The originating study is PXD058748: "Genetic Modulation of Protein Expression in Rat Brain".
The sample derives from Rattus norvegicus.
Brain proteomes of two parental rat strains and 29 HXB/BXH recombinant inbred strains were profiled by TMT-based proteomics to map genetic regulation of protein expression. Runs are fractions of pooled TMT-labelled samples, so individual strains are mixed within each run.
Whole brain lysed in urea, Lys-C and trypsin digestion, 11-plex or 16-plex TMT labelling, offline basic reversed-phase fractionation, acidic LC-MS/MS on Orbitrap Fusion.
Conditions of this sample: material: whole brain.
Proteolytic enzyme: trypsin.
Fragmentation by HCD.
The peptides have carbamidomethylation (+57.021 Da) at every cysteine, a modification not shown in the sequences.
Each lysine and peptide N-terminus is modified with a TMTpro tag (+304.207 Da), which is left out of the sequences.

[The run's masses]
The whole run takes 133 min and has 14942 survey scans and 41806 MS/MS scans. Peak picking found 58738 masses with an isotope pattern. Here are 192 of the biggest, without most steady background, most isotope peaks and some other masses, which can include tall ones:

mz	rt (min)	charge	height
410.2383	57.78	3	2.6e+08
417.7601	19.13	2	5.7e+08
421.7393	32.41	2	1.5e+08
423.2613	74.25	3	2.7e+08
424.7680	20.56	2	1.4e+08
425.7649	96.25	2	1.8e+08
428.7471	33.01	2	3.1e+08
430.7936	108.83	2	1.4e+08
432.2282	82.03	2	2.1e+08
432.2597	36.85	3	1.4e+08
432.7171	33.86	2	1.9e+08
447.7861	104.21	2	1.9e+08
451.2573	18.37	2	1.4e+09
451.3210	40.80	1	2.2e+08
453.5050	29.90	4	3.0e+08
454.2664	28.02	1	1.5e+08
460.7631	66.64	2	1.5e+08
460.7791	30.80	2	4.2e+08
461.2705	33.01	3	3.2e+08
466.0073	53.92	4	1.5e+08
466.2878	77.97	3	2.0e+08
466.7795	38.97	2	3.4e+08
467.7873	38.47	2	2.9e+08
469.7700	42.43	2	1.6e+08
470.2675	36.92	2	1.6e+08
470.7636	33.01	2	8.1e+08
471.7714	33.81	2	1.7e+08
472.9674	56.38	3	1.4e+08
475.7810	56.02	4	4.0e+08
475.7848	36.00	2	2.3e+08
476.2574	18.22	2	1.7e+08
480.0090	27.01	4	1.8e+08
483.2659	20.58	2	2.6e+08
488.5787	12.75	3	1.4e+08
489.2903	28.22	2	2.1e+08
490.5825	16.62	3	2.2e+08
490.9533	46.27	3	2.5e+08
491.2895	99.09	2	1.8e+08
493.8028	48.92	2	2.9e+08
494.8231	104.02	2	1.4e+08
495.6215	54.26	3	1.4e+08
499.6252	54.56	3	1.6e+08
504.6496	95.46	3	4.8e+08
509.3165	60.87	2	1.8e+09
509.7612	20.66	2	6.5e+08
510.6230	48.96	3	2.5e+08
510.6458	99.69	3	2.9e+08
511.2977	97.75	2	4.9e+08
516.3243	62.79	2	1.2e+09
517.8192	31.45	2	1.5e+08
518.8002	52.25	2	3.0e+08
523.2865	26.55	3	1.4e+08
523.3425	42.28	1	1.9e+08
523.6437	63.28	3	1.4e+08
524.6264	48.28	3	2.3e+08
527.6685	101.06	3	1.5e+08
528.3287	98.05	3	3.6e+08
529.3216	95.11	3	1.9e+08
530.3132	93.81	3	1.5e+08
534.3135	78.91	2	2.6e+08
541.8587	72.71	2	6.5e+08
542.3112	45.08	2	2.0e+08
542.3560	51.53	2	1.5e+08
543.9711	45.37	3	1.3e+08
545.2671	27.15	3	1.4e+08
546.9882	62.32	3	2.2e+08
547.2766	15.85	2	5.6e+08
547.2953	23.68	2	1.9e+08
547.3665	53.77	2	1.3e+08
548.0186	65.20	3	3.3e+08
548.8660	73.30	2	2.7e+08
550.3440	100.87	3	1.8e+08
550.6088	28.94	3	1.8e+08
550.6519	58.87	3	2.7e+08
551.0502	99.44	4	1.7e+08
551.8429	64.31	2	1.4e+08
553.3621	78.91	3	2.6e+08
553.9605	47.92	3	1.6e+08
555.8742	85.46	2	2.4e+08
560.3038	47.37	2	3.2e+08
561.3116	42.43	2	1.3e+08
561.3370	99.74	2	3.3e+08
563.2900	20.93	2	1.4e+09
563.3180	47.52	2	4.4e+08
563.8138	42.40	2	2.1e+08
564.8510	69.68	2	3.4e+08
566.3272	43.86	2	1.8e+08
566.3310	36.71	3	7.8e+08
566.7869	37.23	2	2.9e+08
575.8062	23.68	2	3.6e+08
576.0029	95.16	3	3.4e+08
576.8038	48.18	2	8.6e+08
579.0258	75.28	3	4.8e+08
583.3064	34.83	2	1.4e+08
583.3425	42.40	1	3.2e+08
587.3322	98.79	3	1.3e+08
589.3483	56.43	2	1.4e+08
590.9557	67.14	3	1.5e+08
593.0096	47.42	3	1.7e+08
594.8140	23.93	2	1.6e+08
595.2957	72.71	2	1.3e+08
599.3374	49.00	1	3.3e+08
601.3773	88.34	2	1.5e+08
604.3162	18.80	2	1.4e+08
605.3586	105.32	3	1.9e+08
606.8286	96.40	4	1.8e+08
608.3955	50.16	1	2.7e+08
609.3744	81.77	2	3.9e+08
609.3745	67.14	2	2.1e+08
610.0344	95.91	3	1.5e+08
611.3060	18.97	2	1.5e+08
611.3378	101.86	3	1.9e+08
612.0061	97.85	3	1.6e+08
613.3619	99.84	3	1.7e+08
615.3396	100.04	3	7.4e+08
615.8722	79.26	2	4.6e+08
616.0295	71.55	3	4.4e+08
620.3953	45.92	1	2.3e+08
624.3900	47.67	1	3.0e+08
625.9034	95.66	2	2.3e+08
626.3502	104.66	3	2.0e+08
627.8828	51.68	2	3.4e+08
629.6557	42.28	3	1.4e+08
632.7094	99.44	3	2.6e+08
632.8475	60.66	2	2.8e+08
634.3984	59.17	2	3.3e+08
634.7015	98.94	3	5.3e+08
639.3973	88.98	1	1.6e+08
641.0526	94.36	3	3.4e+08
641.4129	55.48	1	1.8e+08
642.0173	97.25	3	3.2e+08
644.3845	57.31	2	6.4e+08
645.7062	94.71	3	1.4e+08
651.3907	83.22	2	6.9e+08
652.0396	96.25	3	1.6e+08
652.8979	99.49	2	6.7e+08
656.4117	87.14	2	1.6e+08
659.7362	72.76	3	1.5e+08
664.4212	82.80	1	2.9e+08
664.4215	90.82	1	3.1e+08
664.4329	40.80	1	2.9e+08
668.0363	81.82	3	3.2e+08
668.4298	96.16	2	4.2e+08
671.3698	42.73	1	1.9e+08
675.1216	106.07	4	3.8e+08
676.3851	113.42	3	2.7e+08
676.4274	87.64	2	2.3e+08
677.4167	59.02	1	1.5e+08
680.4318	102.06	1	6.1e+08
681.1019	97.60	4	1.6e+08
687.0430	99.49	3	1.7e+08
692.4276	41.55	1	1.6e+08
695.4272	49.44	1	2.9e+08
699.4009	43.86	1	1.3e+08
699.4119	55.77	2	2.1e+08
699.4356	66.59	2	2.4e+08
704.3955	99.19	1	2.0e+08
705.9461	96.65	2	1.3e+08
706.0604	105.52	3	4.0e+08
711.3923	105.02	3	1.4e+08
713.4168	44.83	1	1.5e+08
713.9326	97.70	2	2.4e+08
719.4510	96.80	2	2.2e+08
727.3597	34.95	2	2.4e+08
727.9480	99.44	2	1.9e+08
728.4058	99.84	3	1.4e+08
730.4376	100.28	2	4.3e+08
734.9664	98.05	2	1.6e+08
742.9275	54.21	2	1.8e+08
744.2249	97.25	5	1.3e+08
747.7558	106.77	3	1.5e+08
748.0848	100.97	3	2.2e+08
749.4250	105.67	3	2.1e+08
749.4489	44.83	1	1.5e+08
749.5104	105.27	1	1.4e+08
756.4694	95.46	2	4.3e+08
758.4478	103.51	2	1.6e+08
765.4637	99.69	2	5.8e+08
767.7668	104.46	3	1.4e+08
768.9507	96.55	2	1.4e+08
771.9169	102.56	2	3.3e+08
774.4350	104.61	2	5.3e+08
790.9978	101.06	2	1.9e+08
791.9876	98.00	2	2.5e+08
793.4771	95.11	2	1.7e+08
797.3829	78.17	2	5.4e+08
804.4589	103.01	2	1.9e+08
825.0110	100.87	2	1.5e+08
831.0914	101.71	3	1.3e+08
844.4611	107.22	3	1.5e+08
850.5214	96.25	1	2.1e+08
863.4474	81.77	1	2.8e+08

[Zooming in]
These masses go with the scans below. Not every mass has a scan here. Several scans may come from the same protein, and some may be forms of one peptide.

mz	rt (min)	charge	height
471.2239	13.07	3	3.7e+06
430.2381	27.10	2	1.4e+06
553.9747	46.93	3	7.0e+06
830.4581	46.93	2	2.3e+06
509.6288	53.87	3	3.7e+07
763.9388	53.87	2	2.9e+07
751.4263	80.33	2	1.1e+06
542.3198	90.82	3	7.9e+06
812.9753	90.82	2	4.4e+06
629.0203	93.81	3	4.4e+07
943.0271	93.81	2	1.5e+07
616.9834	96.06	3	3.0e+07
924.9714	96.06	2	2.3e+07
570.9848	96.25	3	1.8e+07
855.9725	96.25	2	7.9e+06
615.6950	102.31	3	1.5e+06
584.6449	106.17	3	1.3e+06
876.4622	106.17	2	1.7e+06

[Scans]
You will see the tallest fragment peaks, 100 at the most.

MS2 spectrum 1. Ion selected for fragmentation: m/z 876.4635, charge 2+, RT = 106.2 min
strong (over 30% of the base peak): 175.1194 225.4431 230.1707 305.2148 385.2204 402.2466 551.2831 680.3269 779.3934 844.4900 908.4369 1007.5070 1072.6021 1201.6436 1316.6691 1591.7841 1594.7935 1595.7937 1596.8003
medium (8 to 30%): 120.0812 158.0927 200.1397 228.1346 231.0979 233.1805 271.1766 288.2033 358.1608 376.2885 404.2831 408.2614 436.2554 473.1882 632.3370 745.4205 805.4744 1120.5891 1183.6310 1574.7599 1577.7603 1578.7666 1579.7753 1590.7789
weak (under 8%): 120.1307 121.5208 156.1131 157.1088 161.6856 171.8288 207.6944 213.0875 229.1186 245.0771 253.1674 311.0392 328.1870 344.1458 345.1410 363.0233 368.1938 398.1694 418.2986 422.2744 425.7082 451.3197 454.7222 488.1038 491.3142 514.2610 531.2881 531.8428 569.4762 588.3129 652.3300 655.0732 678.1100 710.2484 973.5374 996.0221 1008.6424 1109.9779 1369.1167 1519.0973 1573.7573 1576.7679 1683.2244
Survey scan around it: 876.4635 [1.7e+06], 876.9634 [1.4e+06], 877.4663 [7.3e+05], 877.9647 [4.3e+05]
Peaks accounted for: 175.12 = y1 +R, 288.20 = y2 +L, 402.25 = y3 +N, 531.29 = y4 +E, 632.34 = y5 +T, 745.42 = y6 +L, 844.49 = y7 +V, 973.54 = y8 +E, 1072.60 = y9 +V, 1201.64 = y10 +E, 1316.67 = y11 +D, 436.26 = b1 +M, 551.28 = b2 +D, 680.33 = b3 +E, 779.39 = b4 +V, 908.44 = b5 +E, 1007.51 = b6 +V, 1120.59 = b7 +L, 157.11 = y1-H2O, 158.09 = y1-NH3, 271.18 = y2-NH3, 385.22 = y3-NH3, 514.26 = y4-NH3, 1183.63 = y10-H2O, 408.26 = a1, 652.33 = a3, 200.14 = int NL-CO, 213.09 = int TE-H2O, 228.13 = int NL, 229.12 = int EV, 231.10 = int TE, 245.08 = int DE, 328.19 = int VEV, 344.15 = int DEV, 345.14 = int TEN, 358.16 = int EVE, 473.19 = int DEVE, 305.21 = cleaved tag
Rank 1: MDEVEVLTENLR
Certainty: 0.99
Also possible: none

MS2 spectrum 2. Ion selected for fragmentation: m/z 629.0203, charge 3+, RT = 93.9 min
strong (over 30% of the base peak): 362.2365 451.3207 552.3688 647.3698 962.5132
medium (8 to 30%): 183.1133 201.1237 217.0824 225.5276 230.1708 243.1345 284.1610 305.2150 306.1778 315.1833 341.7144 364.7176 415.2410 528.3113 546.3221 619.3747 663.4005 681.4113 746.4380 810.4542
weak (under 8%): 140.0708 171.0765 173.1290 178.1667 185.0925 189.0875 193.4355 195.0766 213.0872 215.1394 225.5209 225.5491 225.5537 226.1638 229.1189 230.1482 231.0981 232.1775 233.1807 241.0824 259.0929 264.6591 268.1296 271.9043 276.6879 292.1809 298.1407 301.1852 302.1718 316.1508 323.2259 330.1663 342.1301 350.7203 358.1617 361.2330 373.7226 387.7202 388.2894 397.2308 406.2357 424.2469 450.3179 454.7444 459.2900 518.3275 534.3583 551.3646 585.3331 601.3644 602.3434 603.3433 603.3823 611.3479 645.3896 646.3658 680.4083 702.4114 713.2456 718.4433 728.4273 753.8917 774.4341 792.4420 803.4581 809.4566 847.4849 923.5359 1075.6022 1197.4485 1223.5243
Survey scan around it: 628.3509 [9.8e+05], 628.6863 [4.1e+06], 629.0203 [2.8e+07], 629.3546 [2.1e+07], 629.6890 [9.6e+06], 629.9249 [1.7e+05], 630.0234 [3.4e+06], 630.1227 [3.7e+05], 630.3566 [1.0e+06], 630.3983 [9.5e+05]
Peaks accounted for: 451.32 = y1 +K, 226.16 = y1 2+, 552.37 = y2 +T, 276.69 = y2 2+, 681.41 = y3 +E, 810.45 = y4 +E, 923.54 = y5 +L, 362.24 = b1 +G, 459.29 = b2 +P, 546.32 = b3 +S, 647.37 = b4 +T, 746.44 = b5 +V, 847.48 = b6 +T, 962.51 = b7 +D, 1075.60 = b8 +L, 534.36 = y2-H2O, 663.40 = y3-H2O, 792.44 = y4-H2O, 753.89 = y11-NH3 2+, 528.31 = b3-H2O, 728.43 = b5-H2O, 518.33 = a3, 619.37 = a4, 718.44 = a5, 171.08 = int ST-H2O, 173.13 = int TV-CO, 183.11 = int TV-H2O, 185.09 = int PS, 189.09 = int ST, 201.12 = int TV, 213.09 = int ET-H2O, 215.14 = int LE-CO, 217.08 = int TD, 229.12 = int DL, 231.10 = int ET, 241.08 = int EE-H2O, 243.13 = int LE, 259.09 = int EE, 284.16 = int TVT-H2O, 298.14 = int VTD-H2O, 302.17 = int TVT, 316.15 = int VTD, 330.17 = int TDL, 358.16 = int DLE, 305.22 = cleaved tag
Rank 1: GPSTVTDLEETK
Certainty: 0.99
Also possible: none

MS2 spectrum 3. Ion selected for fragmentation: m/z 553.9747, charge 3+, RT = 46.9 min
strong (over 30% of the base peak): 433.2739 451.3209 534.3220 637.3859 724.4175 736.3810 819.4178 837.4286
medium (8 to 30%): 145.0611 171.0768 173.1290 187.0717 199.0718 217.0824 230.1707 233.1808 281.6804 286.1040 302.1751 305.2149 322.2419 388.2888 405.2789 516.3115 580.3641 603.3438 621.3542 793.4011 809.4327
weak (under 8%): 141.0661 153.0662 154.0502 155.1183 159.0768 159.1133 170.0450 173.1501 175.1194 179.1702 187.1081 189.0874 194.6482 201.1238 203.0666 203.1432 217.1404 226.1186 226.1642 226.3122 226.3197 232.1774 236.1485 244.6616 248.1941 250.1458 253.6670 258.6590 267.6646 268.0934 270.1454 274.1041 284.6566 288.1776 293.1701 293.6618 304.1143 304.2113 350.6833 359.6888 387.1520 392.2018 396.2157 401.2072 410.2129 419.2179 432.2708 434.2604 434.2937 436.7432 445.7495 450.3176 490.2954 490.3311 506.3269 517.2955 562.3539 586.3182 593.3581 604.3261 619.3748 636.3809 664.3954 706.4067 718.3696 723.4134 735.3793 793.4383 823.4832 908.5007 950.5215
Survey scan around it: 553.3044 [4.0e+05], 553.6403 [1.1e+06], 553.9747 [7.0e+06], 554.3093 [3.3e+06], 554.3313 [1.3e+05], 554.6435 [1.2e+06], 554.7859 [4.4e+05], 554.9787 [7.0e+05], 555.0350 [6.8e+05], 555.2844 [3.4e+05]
Peaks accounted for: 451.32 = y1 +K, 226.16 = y1 2+, 580.36 = y2 +E, 637.39 = y3 +G, 724.42 = y4 +S, 823.48 = y5 +V, 433.27 = b1 +Q, 534.32 = b2 +T, 621.35 = b3 +S, 736.38 = b4 +D, 837.43 = b5 +T, 434.29 = y1-NH3, 562.35 = y2-H2O, 281.68 = y2-H2O 2+, 619.37 = y3-H2O, 706.41 = y4-H2O, 516.31 = b2-H2O, 517.30 = b2-NH3, 603.34 = b3-H2O, 604.33 = b3-NH3, 718.37 = b4-H2O, 819.42 = b5-H2O, 405.28 = a1, 506.33 = a2, 593.36 = a3, 809.43 = a5, 145.06 = int SG, 159.08 = int GE-CO, 159.11 = int VS-CO, 171.08 = int TS-H2O, 173.13 = int TV-CO, 187.07 = int GE, 187.11 = int VS, 189.09 = int TS, 199.07 = int DT-H2O, 201.12 = int TV, 203.07 = int SD, 217.08 = int DT, 274.10 = int SGE, 286.10 = int TSD-H2O, 304.11 = int TSD, 305.21 = cleaved tag
Rank 1: QTSDTVSGEK
Certainty: 0.99
Also possible: none

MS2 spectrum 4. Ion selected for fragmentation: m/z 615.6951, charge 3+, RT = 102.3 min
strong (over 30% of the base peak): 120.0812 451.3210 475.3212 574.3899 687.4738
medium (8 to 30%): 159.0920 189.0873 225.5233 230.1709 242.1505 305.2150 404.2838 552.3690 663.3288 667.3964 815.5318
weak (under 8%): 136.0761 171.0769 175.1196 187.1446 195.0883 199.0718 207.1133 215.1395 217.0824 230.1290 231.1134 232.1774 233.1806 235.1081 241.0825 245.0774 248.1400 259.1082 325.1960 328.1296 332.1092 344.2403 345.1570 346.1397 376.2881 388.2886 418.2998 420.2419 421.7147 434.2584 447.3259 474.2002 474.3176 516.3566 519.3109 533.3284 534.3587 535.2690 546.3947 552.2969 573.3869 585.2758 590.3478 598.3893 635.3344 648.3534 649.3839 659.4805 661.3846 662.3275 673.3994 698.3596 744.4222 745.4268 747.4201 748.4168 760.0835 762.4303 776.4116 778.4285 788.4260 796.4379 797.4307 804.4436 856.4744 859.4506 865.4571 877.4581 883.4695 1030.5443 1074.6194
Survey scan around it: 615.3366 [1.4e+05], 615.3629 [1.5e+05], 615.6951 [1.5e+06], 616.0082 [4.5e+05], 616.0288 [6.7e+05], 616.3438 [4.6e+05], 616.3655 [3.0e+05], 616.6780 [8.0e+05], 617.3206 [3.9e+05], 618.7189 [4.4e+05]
Peaks accounted for: 451.32 = y1 +K, 552.37 = y2 +T, 667.40 = y3 +D, 796.44 = y4 +E, 883.47 = y5 +S, 1030.54 = y6 +F, 404.28 = b1 +V, 475.32 = b2 +A, 574.39 = b3 +V, 687.47 = b4 +I, 815.53 = b5 +Q, 534.36 = y2-H2O, 649.38 = y3-H2O, 325.20 = y3-H2O 2+, 778.43 = y4-H2O, 865.46 = y5-H2O, 376.29 = a1, 447.33 = a2, 546.39 = a3, 659.48 = a4, 189.09 = int SE-CO, 199.07 = int SE-H2O, 207.11 = int FS-CO, 217.08 = int SE, 235.11 = int FS, 242.15 = int IQ, 245.08 = int ED, 332.11 = int SED, 120.08 = imm(F), 305.22 = cleaved tag
Rank 1: VAVIQFSEDTK
Certainty: 0.99
Also possible: none
Probably mixed in: EVDVGLAADVGTLQR, 3+, precursor 616.35. Ions: 175.12 = y1, 533.33 = b2, 648.35 = b3, 673.40 = y6, 747.42 = b4, 788.43 = y7, 804.44 = b5

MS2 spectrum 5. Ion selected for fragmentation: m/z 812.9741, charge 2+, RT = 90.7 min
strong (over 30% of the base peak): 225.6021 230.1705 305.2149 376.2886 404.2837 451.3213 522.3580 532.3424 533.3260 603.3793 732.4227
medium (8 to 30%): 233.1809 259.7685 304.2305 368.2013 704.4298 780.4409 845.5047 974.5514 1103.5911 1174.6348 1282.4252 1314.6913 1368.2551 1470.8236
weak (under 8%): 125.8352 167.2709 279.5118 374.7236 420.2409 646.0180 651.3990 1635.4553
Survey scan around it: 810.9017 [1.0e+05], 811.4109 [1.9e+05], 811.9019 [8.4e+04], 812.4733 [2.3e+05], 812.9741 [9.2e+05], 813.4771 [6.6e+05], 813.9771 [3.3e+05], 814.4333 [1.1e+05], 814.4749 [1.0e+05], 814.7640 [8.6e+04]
Peaks accounted for: 451.32 = y1 +K, 522.36 = y2 +A, 651.40 = y3 +E, 780.44 = y4 +E, 404.28 = b1 +V, 532.34 = b2 +Q, 603.38 = b3 +A, 732.42 = b4 +E, 845.50 = b5 +L, 974.55 = b6 +E, 1103.59 = b7 +E, 1174.63 = b8 +A, 376.29 = a1, 704.43 = a4, 305.21 = cleaved tag
Rank 1: VQAELEEAK
Certainty: 0.99
Also possible: none

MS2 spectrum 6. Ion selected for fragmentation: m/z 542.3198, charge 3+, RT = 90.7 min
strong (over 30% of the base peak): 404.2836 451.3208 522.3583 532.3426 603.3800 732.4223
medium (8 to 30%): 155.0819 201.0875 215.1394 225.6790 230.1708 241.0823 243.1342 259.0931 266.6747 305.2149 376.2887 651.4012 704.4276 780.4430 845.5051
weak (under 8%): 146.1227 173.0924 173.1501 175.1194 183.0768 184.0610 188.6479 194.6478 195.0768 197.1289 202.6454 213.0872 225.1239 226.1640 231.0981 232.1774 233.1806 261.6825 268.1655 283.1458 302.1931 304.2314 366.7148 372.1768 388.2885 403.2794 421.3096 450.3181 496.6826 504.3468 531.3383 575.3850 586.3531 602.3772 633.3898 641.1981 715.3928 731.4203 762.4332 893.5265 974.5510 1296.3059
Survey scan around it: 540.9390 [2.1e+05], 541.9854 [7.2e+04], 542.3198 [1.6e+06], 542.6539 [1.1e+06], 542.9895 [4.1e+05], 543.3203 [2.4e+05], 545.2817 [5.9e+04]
Same neutral mass as scan 5, at another charge and at about the same time. Shared peaks include that scan's b3, b4, b5, b6, y1, y2, y3 and y4.
Peaks accounted for: 451.32 = y1 +K, 226.16 = y1 2+, 522.36 = y2 +A, 261.68 = y2 2+, 651.40 = y3 +E, 780.44 = y4 +E, 893.53 = y5 +L, 404.28 = b1 +V, 532.34 = b2 +Q, 603.38 = b3 +A, 732.42 = b4 +E, 845.51 = b5 +L, 974.55 = b6 +E, 633.39 = y3-H2O, 762.43 = y4-H2O, 586.35 = b3-NH3, 715.39 = b4-NH3, 376.29 = a1, 504.35 = a2, 575.39 = a3, 704.43 = a4, 173.09 = int AE-CO, 183.08 = int AE-H2O, 201.09 = int AE, 215.14 = int EL-CO, 225.12 = int EL-H2O, 231.10 = int EE-CO, 241.08 = int EE-H2O, 243.13 = int EL, 259.09 = int EE, 372.18 = int ELE, 305.21 = cleaved tag
Rank 1: VQAELEEAK
Certainty: 0.99
Also possible: none

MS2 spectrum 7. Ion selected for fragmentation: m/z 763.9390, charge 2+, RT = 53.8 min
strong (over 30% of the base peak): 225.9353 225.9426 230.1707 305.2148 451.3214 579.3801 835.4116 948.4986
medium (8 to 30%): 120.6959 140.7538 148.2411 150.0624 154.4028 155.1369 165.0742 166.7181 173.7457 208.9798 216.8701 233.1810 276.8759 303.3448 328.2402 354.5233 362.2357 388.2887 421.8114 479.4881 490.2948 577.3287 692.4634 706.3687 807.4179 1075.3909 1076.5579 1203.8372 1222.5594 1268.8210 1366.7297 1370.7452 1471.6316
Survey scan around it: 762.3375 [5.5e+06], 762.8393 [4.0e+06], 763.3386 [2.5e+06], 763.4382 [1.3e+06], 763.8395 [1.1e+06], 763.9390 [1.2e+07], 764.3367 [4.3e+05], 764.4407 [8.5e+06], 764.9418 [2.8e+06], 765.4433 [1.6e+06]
Peaks accounted for: 451.32 = y1 +K, 579.38 = y2 +Q, 692.46 = y3 +I, 362.24 = b1 +G, 490.29 = b2 +Q, 577.33 = b3 +S, 706.37 = b4 +E, 835.41 = b5 +E, 948.50 = b6 +I, 1076.56 = b7 +Q, 807.42 = a5, 305.21 = cleaved tag
Rank 1: GQSEEIQK
Certainty: 0.99
Also possible: none

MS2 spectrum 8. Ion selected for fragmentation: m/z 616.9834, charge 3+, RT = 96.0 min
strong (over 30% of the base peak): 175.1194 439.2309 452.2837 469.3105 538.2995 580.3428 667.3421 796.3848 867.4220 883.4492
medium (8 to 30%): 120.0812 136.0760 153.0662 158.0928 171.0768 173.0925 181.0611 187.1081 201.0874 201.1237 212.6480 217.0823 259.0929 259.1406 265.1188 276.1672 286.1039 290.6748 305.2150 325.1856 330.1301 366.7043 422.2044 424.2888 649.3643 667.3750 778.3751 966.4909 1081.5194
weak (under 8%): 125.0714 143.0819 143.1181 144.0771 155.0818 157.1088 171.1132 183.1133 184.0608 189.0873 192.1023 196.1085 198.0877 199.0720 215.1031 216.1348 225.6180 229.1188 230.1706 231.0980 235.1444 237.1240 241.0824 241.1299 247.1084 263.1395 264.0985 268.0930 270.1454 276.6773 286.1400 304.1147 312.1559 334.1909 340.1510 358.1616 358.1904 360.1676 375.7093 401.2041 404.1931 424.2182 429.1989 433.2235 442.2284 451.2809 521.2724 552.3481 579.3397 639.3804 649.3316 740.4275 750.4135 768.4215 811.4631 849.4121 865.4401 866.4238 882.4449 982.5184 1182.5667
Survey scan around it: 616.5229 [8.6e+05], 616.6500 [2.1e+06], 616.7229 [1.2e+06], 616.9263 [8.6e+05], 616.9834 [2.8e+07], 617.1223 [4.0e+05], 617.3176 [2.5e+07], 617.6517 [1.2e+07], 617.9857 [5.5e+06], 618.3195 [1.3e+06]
Peaks accounted for: 175.12 = y1 +R, 276.17 = y2 +T, 439.23 = y3 +Y, 538.30 = y4 +V, 667.34 = y5 +E, 796.38 = y6 +E, 867.42 = y7 +A, 966.49 = y8 +V, 1081.52 = y9 +D, 1182.57 = y10 +T, 452.28 = b1 +F, 580.34 = b2 +Q, 667.38 = b3 +S, 768.42 = b4 +T, 883.45 = b5 +D, 982.52 = b6 +V, 157.11 = y1-H2O, 158.09 = y1-NH3, 259.14 = y2-NH3, 422.20 = y3-NH3, 521.27 = y4-NH3, 649.33 = y5-H2O, 778.38 = y6-H2O, 849.41 = y7-H2O, 649.36 = b3-H2O, 750.41 = b4-H2O, 865.44 = b5-H2O, 866.42 = b5-NH3, 424.29 = a1, 552.35 = a2, 639.38 = a3, 740.43 = a4, 143.12 = int VA-CO, 171.08 = int ST-H2O, 171.11 = int VA, 173.09 = int AE-CO, 187.11 = int DV-CO, 189.09 = int ST, 199.07 = int TD-H2O, 201.09 = int AE, 201.12 = int EV-CO, 215.10 = int DV, 217.08 = int TD, 229.12 = int EV, 231.10 = int EE-CO, 235.14 = int VY-CO, 237.12 = int YT-CO, 241.08 = int EE-H2O, 247.11 = int YT-H2O, 259.09 = int EE, 263.14 = int VY, 265.12 = int YT, 286.10 = int STD-H2O, 286.14 = int DVA, 304.11 = int STD, 330.13 = int AEE, 340.15 = int EEV-H2O, 358.16 = int EEV, 429.20 = int VAEE, 120.08 = imm(F), 136.08 = imm(Y), 305.22 = cleaved tag
Rank 1: FQSTDVAEEVYTR
Certainty: 0.99
Also possible: none

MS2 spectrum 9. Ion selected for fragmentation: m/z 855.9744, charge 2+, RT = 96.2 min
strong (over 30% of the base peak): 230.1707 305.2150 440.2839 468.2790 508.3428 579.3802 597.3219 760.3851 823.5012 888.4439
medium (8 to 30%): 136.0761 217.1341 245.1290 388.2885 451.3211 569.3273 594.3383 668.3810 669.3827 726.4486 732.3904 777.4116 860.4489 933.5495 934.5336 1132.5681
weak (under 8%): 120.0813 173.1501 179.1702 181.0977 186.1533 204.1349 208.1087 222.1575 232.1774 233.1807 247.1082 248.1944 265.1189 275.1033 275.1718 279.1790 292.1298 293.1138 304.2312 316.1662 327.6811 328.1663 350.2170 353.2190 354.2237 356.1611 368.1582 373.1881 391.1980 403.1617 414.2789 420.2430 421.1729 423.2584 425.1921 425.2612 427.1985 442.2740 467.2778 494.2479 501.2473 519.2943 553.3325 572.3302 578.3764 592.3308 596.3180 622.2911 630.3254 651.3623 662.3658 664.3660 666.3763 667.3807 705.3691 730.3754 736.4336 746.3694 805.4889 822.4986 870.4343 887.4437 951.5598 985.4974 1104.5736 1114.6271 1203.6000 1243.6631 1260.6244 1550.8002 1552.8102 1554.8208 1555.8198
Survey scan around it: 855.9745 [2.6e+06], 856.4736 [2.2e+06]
Peaks accounted for: 451.32 = y1 +K, 508.34 = y2 +G, 579.38 = y3 +A, 726.45 = y4 +F, 823.50 = y5 +P, 951.56 = y6 +Q, 1114.63 = y7 +Y, 1243.66 = y8 +E, 468.28 = b1 +Y, 597.32 = b2 +E, 760.39 = b3 +Y, 888.44 = b4 +Q, 985.50 = b5 +P, 1132.57 = b6 +F, 1203.60 = b7 +A, 1260.62 = b8 +G, 934.53 = y6-NH3, 870.43 = b4-H2O, 440.28 = a1, 569.33 = a2, 732.39 = a3, 860.45 = a4, 1104.57 = a6, 217.13 = int PF-CO, 245.13 = int PF, 265.12 = int EY-CO, 275.10 = int EY-H2O, 292.13 = int YQ, 293.11 = int EY, 316.17 = int PFA, 373.19 = int QPF, 403.16 = int EYQ-H2O, 421.17 = int EYQ, 120.08 = imm(F), 136.08 = imm(Y), 305.22 = cleaved tag
Rank 1: YEYQPFAGK
Certainty: 0.99
Also possible: none

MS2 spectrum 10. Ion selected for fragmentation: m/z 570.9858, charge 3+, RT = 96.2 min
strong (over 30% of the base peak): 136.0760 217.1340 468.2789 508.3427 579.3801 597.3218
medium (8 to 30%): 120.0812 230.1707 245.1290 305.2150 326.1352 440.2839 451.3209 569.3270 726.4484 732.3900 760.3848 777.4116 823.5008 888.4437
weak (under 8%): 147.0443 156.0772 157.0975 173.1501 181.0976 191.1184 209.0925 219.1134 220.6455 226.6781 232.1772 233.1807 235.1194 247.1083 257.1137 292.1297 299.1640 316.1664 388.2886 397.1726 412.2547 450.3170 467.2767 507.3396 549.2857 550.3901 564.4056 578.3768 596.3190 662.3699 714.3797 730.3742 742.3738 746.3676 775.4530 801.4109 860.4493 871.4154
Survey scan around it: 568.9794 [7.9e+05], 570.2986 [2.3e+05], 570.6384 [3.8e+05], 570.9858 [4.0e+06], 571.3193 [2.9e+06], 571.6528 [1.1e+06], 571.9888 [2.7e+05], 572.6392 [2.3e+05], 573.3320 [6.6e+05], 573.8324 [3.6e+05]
The same neutral mass as scan 9, in a different charge state and at about the same time. Recurring here: scan 9's b2, b3, b4, y1, y2, y3, y4 and y5.
Peaks accounted for: 451.32 = y1 +K, 508.34 = y2 +G, 579.38 = y3 +A, 726.45 = y4 +F, 823.50 = y5 +P, 412.25 = y5 2+, 468.28 = b1 +Y, 597.32 = b2 +E, 760.38 = b3 +Y, 888.44 = b4 +Q, 742.37 = b3-H2O, 871.42 = b4-NH3, 440.28 = a1, 569.33 = a2, 732.39 = a3, 860.45 = a4, 191.12 = int FA-CO, 217.13 = int PF-CO, 219.11 = int FA, 245.13 = int PF, 292.13 = int YQ, 316.17 = int PFA, 120.08 = imm(F), 136.08 = imm(Y), 305.22 = cleaved tag
Rank 1: YEYQPFAGK
Certainty: 0.99
Also possible: none

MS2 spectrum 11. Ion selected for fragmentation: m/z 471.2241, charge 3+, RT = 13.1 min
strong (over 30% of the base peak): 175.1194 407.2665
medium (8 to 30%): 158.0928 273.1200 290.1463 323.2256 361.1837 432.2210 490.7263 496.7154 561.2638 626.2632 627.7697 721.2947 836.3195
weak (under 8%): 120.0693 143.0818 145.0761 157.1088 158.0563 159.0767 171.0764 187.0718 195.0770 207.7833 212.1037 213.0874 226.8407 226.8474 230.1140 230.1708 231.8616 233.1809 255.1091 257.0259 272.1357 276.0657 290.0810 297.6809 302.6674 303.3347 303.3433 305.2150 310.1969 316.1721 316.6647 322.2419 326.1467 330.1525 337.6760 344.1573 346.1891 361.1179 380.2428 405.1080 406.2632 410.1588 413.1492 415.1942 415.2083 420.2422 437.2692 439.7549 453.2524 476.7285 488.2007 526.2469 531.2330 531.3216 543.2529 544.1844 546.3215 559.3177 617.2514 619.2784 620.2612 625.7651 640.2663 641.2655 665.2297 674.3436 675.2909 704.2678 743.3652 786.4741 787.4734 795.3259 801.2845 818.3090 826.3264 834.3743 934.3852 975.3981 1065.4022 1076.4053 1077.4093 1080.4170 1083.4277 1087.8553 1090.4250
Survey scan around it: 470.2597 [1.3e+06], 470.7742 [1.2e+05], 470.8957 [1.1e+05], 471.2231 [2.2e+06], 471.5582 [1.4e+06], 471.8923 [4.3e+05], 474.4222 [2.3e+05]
Peaks accounted for: 175.12 = y1 +R, 290.15 = y2 +D, 361.18 = y3 +A, 432.22 = y4 +A, 561.26 = y5 +E, 721.29 = y6 +C, 836.32 = y7 +D, 496.72 = y8 2+ +R, 420.24 = b1 +D, 346.19 = b3 2+ +RD, 490.73 = b5 2+ +CE, 526.25 = b6 2+ +A, 619.28 = b8 2+ +AD, 157.11 = y1-H2O, 158.09 = y1-NH3, 272.14 = y2-H2O, 273.12 = y2-NH3, 344.16 = y3-NH3, 415.19 = y4-NH3, 543.25 = y5-H2O, 704.27 = y6-NH3, 818.31 = y7-H2O, 975.40 = y8-NH3, 488.20 = y8-NH3 2+, 559.32 = b2-NH3, 674.34 = b3-NH3, 337.68 = b3-NH3 2+, 834.37 = b4-NH3, 143.08 = int AA, 159.08 = int AD-CO, 187.07 = int AD, 276.07 = int DC, 290.08 = int CE, 361.12 = int CEA, 405.11 = int DCE, 305.22 = cleaved tag
Rank 1: DRDCEAADR
Certainty: 0.99
Also possible: none

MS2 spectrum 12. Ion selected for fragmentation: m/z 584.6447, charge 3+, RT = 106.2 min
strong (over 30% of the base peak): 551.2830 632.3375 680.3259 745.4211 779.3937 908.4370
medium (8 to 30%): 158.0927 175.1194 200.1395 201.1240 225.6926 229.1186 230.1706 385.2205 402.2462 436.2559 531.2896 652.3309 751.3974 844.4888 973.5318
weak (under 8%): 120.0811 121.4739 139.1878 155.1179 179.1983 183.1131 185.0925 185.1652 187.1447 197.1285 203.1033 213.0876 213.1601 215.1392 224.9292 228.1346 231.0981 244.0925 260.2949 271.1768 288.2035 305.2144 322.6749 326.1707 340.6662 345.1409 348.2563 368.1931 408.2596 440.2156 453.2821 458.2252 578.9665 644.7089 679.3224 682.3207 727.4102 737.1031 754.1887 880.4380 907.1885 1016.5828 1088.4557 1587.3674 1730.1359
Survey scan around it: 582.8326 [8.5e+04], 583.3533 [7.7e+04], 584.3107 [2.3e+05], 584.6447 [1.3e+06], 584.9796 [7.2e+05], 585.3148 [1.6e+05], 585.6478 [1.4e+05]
Same neutral mass as scan 1, at another charge and at about the same time. Shared peaks include scan 1's y1, y2, y3, y4, y5, y6, y7 and y8.
Peaks accounted for: 175.12 = y1 +R, 288.20 = y2 +L, 402.25 = y3 +N, 531.29 = y4 +E, 632.34 = y5 +T, 745.42 = y6 +L, 844.49 = y7 +V, 973.53 = y8 +E, 436.26 = b1 +M, 551.28 = b2 +D, 680.33 = b3 +E, 779.39 = b4 +V, 908.44 = b5 +E, 158.09 = y1-NH3, 271.18 = y2-NH3, 385.22 = y3-NH3, 727.41 = y6-H2O, 408.26 = a1, 652.33 = a3, 751.40 = a4, 880.44 = a5, 578.97 = p-NH3 3+, 185.17 = int VL-CO, 187.14 = int LT-CO, 197.13 = int LT-H2O, 200.14 = int NL-CO, 201.12 = int EV-CO, 203.10 = int TE-CO, 213.09 = int TE-H2O, 213.16 = int VL, 215.14 = int LT, 228.13 = int NL, 229.12 = int EV, 231.10 = int TE, 244.09 = int EN, 345.14 = int TEN, 458.23 = int LTEN, 305.21 = cleaved tag
Rank 1: MDEVEVLTENLR
Certainty: 0.99
Also possible: none

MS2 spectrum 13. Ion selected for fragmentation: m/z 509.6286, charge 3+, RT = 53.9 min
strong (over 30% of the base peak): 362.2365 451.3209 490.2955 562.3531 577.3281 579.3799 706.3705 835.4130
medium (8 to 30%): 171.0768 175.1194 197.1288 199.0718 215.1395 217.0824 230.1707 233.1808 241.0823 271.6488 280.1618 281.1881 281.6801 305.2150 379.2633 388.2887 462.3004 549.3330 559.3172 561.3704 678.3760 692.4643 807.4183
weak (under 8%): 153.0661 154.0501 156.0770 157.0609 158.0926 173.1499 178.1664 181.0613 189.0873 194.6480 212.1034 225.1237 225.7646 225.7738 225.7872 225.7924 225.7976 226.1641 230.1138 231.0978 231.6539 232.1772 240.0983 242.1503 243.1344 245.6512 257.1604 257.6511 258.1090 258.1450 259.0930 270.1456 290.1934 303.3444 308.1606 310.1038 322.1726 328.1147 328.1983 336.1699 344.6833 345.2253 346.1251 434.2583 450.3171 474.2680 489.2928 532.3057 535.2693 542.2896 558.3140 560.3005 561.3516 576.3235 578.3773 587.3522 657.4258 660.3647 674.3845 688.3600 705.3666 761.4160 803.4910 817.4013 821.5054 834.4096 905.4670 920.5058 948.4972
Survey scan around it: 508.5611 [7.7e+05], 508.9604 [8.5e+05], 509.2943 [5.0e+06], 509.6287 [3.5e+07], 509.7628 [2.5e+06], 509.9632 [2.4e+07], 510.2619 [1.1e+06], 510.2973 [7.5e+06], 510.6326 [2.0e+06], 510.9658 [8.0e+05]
The same neutral mass as scan 7, at another charge and at about the same time. The peaks in common include that scan's b2, b3, b4, b5, b6, y1, y2 and y3.
Peaks accounted for: 451.32 = y1 +K, 226.16 = y1 2+, 579.38 = y2 +Q, 290.19 = y2 2+, 692.46 = y3 +I, 821.51 = y4 +E, 362.24 = b1 +G, 490.30 = b2 +Q, 577.33 = b3 +S, 706.37 = b4 +E, 835.41 = b5 +E, 948.50 = b6 +I, 561.37 = y2-H2O, 562.35 = y2-NH3, 281.68 = y2-NH3 2+, 803.49 = y4-H2O, 559.32 = b3-H2O, 560.30 = b3-NH3, 688.36 = b4-H2O, 817.40 = b5-H2O, 462.30 = a2, 549.33 = a3, 678.38 = a4, 807.42 = a5, 920.51 = a6, 189.09 = int SE-CO, 199.07 = int SE-H2O, 215.14 = int EI-CO, 217.08 = int SE, 225.12 = int EI-H2O, 231.10 = int EE-CO, 241.08 = int EE-H2O, 242.15 = int IQ, 243.13 = int EI, 259.09 = int EE, 328.11 = int SEE-H2O, 346.13 = int SEE, 305.22 = cleaved tag
Rank 1: GQSEEIQK
Certainty: 0.99
Also possible: none

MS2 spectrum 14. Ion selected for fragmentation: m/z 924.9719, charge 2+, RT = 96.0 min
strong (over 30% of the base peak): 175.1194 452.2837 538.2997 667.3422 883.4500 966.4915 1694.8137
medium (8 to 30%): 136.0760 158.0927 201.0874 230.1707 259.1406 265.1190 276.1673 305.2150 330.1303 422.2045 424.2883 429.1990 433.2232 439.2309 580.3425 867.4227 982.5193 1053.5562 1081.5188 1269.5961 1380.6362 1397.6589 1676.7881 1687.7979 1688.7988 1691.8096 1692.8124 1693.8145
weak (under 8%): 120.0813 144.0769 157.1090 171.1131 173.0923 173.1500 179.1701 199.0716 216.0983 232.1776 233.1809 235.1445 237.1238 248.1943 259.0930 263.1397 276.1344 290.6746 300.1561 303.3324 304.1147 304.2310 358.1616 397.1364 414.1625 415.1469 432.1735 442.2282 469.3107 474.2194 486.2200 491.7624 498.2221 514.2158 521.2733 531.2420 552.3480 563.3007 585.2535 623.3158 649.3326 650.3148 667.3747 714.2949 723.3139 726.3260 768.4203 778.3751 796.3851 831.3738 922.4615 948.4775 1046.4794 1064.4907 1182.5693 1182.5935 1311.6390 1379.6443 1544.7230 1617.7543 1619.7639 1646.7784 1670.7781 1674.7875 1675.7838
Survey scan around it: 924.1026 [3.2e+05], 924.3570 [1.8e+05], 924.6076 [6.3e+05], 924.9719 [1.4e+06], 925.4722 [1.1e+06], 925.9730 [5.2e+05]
The same neutral mass as scan 8, in a different charge state and at about the same time. The peaks in common include scan 8's y3, y4, y5, y6, y7, y8, y9 and y10.
Peaks accounted for: 175.12 = y1 +R, 276.17 = y2 +T, 439.23 = y3 +Y, 538.30 = y4 +V, 667.34 = y5 +E, 796.39 = y6 +E, 867.42 = y7 +A, 966.49 = y8 +V, 1081.52 = y9 +D, 1182.57 = y10 +T, 1269.60 = y11 +S, 1397.66 = y12 +Q, 452.28 = b1 +F, 580.34 = b2 +Q, 667.37 = b3 +S, 768.42 = b4 +T, 883.45 = b5 +D, 982.52 = b6 +V, 1053.56 = b7 +A, 1182.59 = b8 +E, 1311.64 = b9 +E, 157.11 = y1-H2O, 158.09 = y1-NH3, 259.14 = y2-NH3, 422.20 = y3-NH3, 521.27 = y4-NH3, 649.33 = y5-H2O, 650.31 = y5-NH3, 778.38 = y6-H2O, 948.48 = y8-H2O, 1064.49 = y9-NH3, 1379.64 = y12-H2O, 1380.64 = y12-NH3, 424.29 = a1, 552.35 = a2, 171.11 = int VA, 173.09 = int AE-CO, 201.09 = int AE, 216.10 = int QS, 235.14 = int VY-CO, 237.12 = int YT-CO, 259.09 = int EE, 263.14 = int VY, 265.12 = int YT, 300.16 = int VAE, 304.11 = int STD, 330.13 = int AEE, 358.16 = int EEV, 429.20 = int VAEE, 432.17 = int QSTD, 120.08 = imm(F), 136.08 = imm(Y), 305.22 = cleaved tag
Rank 1: FQSTDVAEEVYTR
Certainty: 0.99
Also possible: none

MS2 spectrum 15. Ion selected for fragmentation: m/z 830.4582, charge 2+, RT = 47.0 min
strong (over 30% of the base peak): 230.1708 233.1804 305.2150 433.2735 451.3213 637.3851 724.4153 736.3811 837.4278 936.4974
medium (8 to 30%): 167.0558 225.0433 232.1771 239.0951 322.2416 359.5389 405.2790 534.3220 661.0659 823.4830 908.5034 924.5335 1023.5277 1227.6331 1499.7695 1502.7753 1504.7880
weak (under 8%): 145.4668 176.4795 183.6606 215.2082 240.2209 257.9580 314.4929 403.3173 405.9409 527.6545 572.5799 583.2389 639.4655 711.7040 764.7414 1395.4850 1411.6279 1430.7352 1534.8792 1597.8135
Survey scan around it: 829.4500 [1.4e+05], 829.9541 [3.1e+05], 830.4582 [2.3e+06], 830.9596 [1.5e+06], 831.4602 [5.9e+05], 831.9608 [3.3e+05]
Same neutral mass as scan 3, at another charge and at about the same time. The peaks in common include scan 3's b1, b2, b4, b5, y1, y3, y4 and y5.
Peaks accounted for: 451.32 = y1 +K, 637.39 = y3 +GE, 724.42 = y4 +S, 823.48 = y5 +V, 924.53 = y6 +T, 1227.63 = y9 +TSD, 433.27 = b1 +Q, 534.32 = b2 +T, 736.38 = b4 +SD, 837.43 = b5 +T, 936.50 = b6 +V, 1023.53 = b7 +S, 405.28 = a1, 908.50 = a6, 305.22 = cleaved tag
Rank 1: QTSDTVSGEK
Certainty: 0.99
Also possible: none

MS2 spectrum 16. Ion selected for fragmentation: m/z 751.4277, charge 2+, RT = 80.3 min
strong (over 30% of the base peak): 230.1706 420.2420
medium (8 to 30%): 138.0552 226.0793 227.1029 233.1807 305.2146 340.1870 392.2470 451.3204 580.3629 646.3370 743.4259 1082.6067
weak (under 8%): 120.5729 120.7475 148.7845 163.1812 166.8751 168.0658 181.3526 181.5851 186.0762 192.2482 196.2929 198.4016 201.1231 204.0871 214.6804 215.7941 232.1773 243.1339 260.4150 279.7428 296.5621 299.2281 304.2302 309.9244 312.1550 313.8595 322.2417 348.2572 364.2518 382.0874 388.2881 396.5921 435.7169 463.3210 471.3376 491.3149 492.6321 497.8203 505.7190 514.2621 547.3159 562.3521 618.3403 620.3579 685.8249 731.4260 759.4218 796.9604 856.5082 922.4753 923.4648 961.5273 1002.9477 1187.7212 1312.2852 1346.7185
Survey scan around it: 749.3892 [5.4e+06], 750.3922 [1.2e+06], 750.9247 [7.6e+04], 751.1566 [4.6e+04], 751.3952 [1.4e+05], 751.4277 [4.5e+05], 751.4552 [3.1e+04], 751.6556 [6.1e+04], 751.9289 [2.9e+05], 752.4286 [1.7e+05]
Peaks accounted for: 451.32 = y1 +K, 580.36 = y2 +E, 743.43 = y3 +Y, 856.51 = y4 +L, 1082.61 = y6 +PE, 420.24 = b1 +D, 646.34 = b3 +PE, 759.42 = b4 +L, 562.35 = y2-H2O, 392.25 = a1, 618.34 = a3, 731.43 = a4, 227.10 = int PE, 243.13 = int EL, 340.19 = int PEL, 305.21 = cleaved tag
Rank 1: DPELYEK
Certainty: 0.75
Also possible: none of these [0.25]

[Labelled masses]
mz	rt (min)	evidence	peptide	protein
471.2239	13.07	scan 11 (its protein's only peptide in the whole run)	DRDCEAADR	Rims2 (rests on one peptide)
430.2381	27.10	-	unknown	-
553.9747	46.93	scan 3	QTSDTVSGEK	Col6a3
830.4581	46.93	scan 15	QTSDTVSGEK	Col6a3
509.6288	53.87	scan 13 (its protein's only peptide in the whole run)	GQSEEIQK	Rpl24 (rests on one peptide)
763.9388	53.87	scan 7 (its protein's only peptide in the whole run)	GQSEEIQK	Rpl24 (rests on one peptide)
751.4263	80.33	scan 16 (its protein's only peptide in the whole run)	DPELYEK (uncertain)	Scaf8, if the peptide is right (rests on one peptide)
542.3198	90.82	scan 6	VQAELEEAK	Lmnb2
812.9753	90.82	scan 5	VQAELEEAK	Lmnb2
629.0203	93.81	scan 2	GPSTVTDLEETK	Ap2a2
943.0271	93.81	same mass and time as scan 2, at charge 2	GPSTVTDLEETK	Ap2a2
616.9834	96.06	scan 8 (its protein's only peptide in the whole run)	FQSTDVAEEVYTR	Gda (rests on one peptide)
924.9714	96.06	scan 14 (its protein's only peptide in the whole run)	FQSTDVAEEVYTR	Gda (rests on one peptide)
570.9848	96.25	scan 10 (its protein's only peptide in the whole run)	YEYQPFAGK	Wdr1 (rests on one peptide)
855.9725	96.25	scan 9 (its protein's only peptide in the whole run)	YEYQPFAGK	Wdr1 (rests on one peptide)
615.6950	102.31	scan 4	VAVIQFSEDTK	Col6a3
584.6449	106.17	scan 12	MDEVEVLTENLR	Rbsn
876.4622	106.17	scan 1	MDEVEVLTENLR	Rbsn

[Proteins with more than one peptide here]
- Scans 3, 4 and 15: 2 peptides of Collagen alpha-3(VI) chain (Col6a3, A0A8I6AHL9). These scans cover residues 1017-1026 and 1269-1279 of its 3316 residues.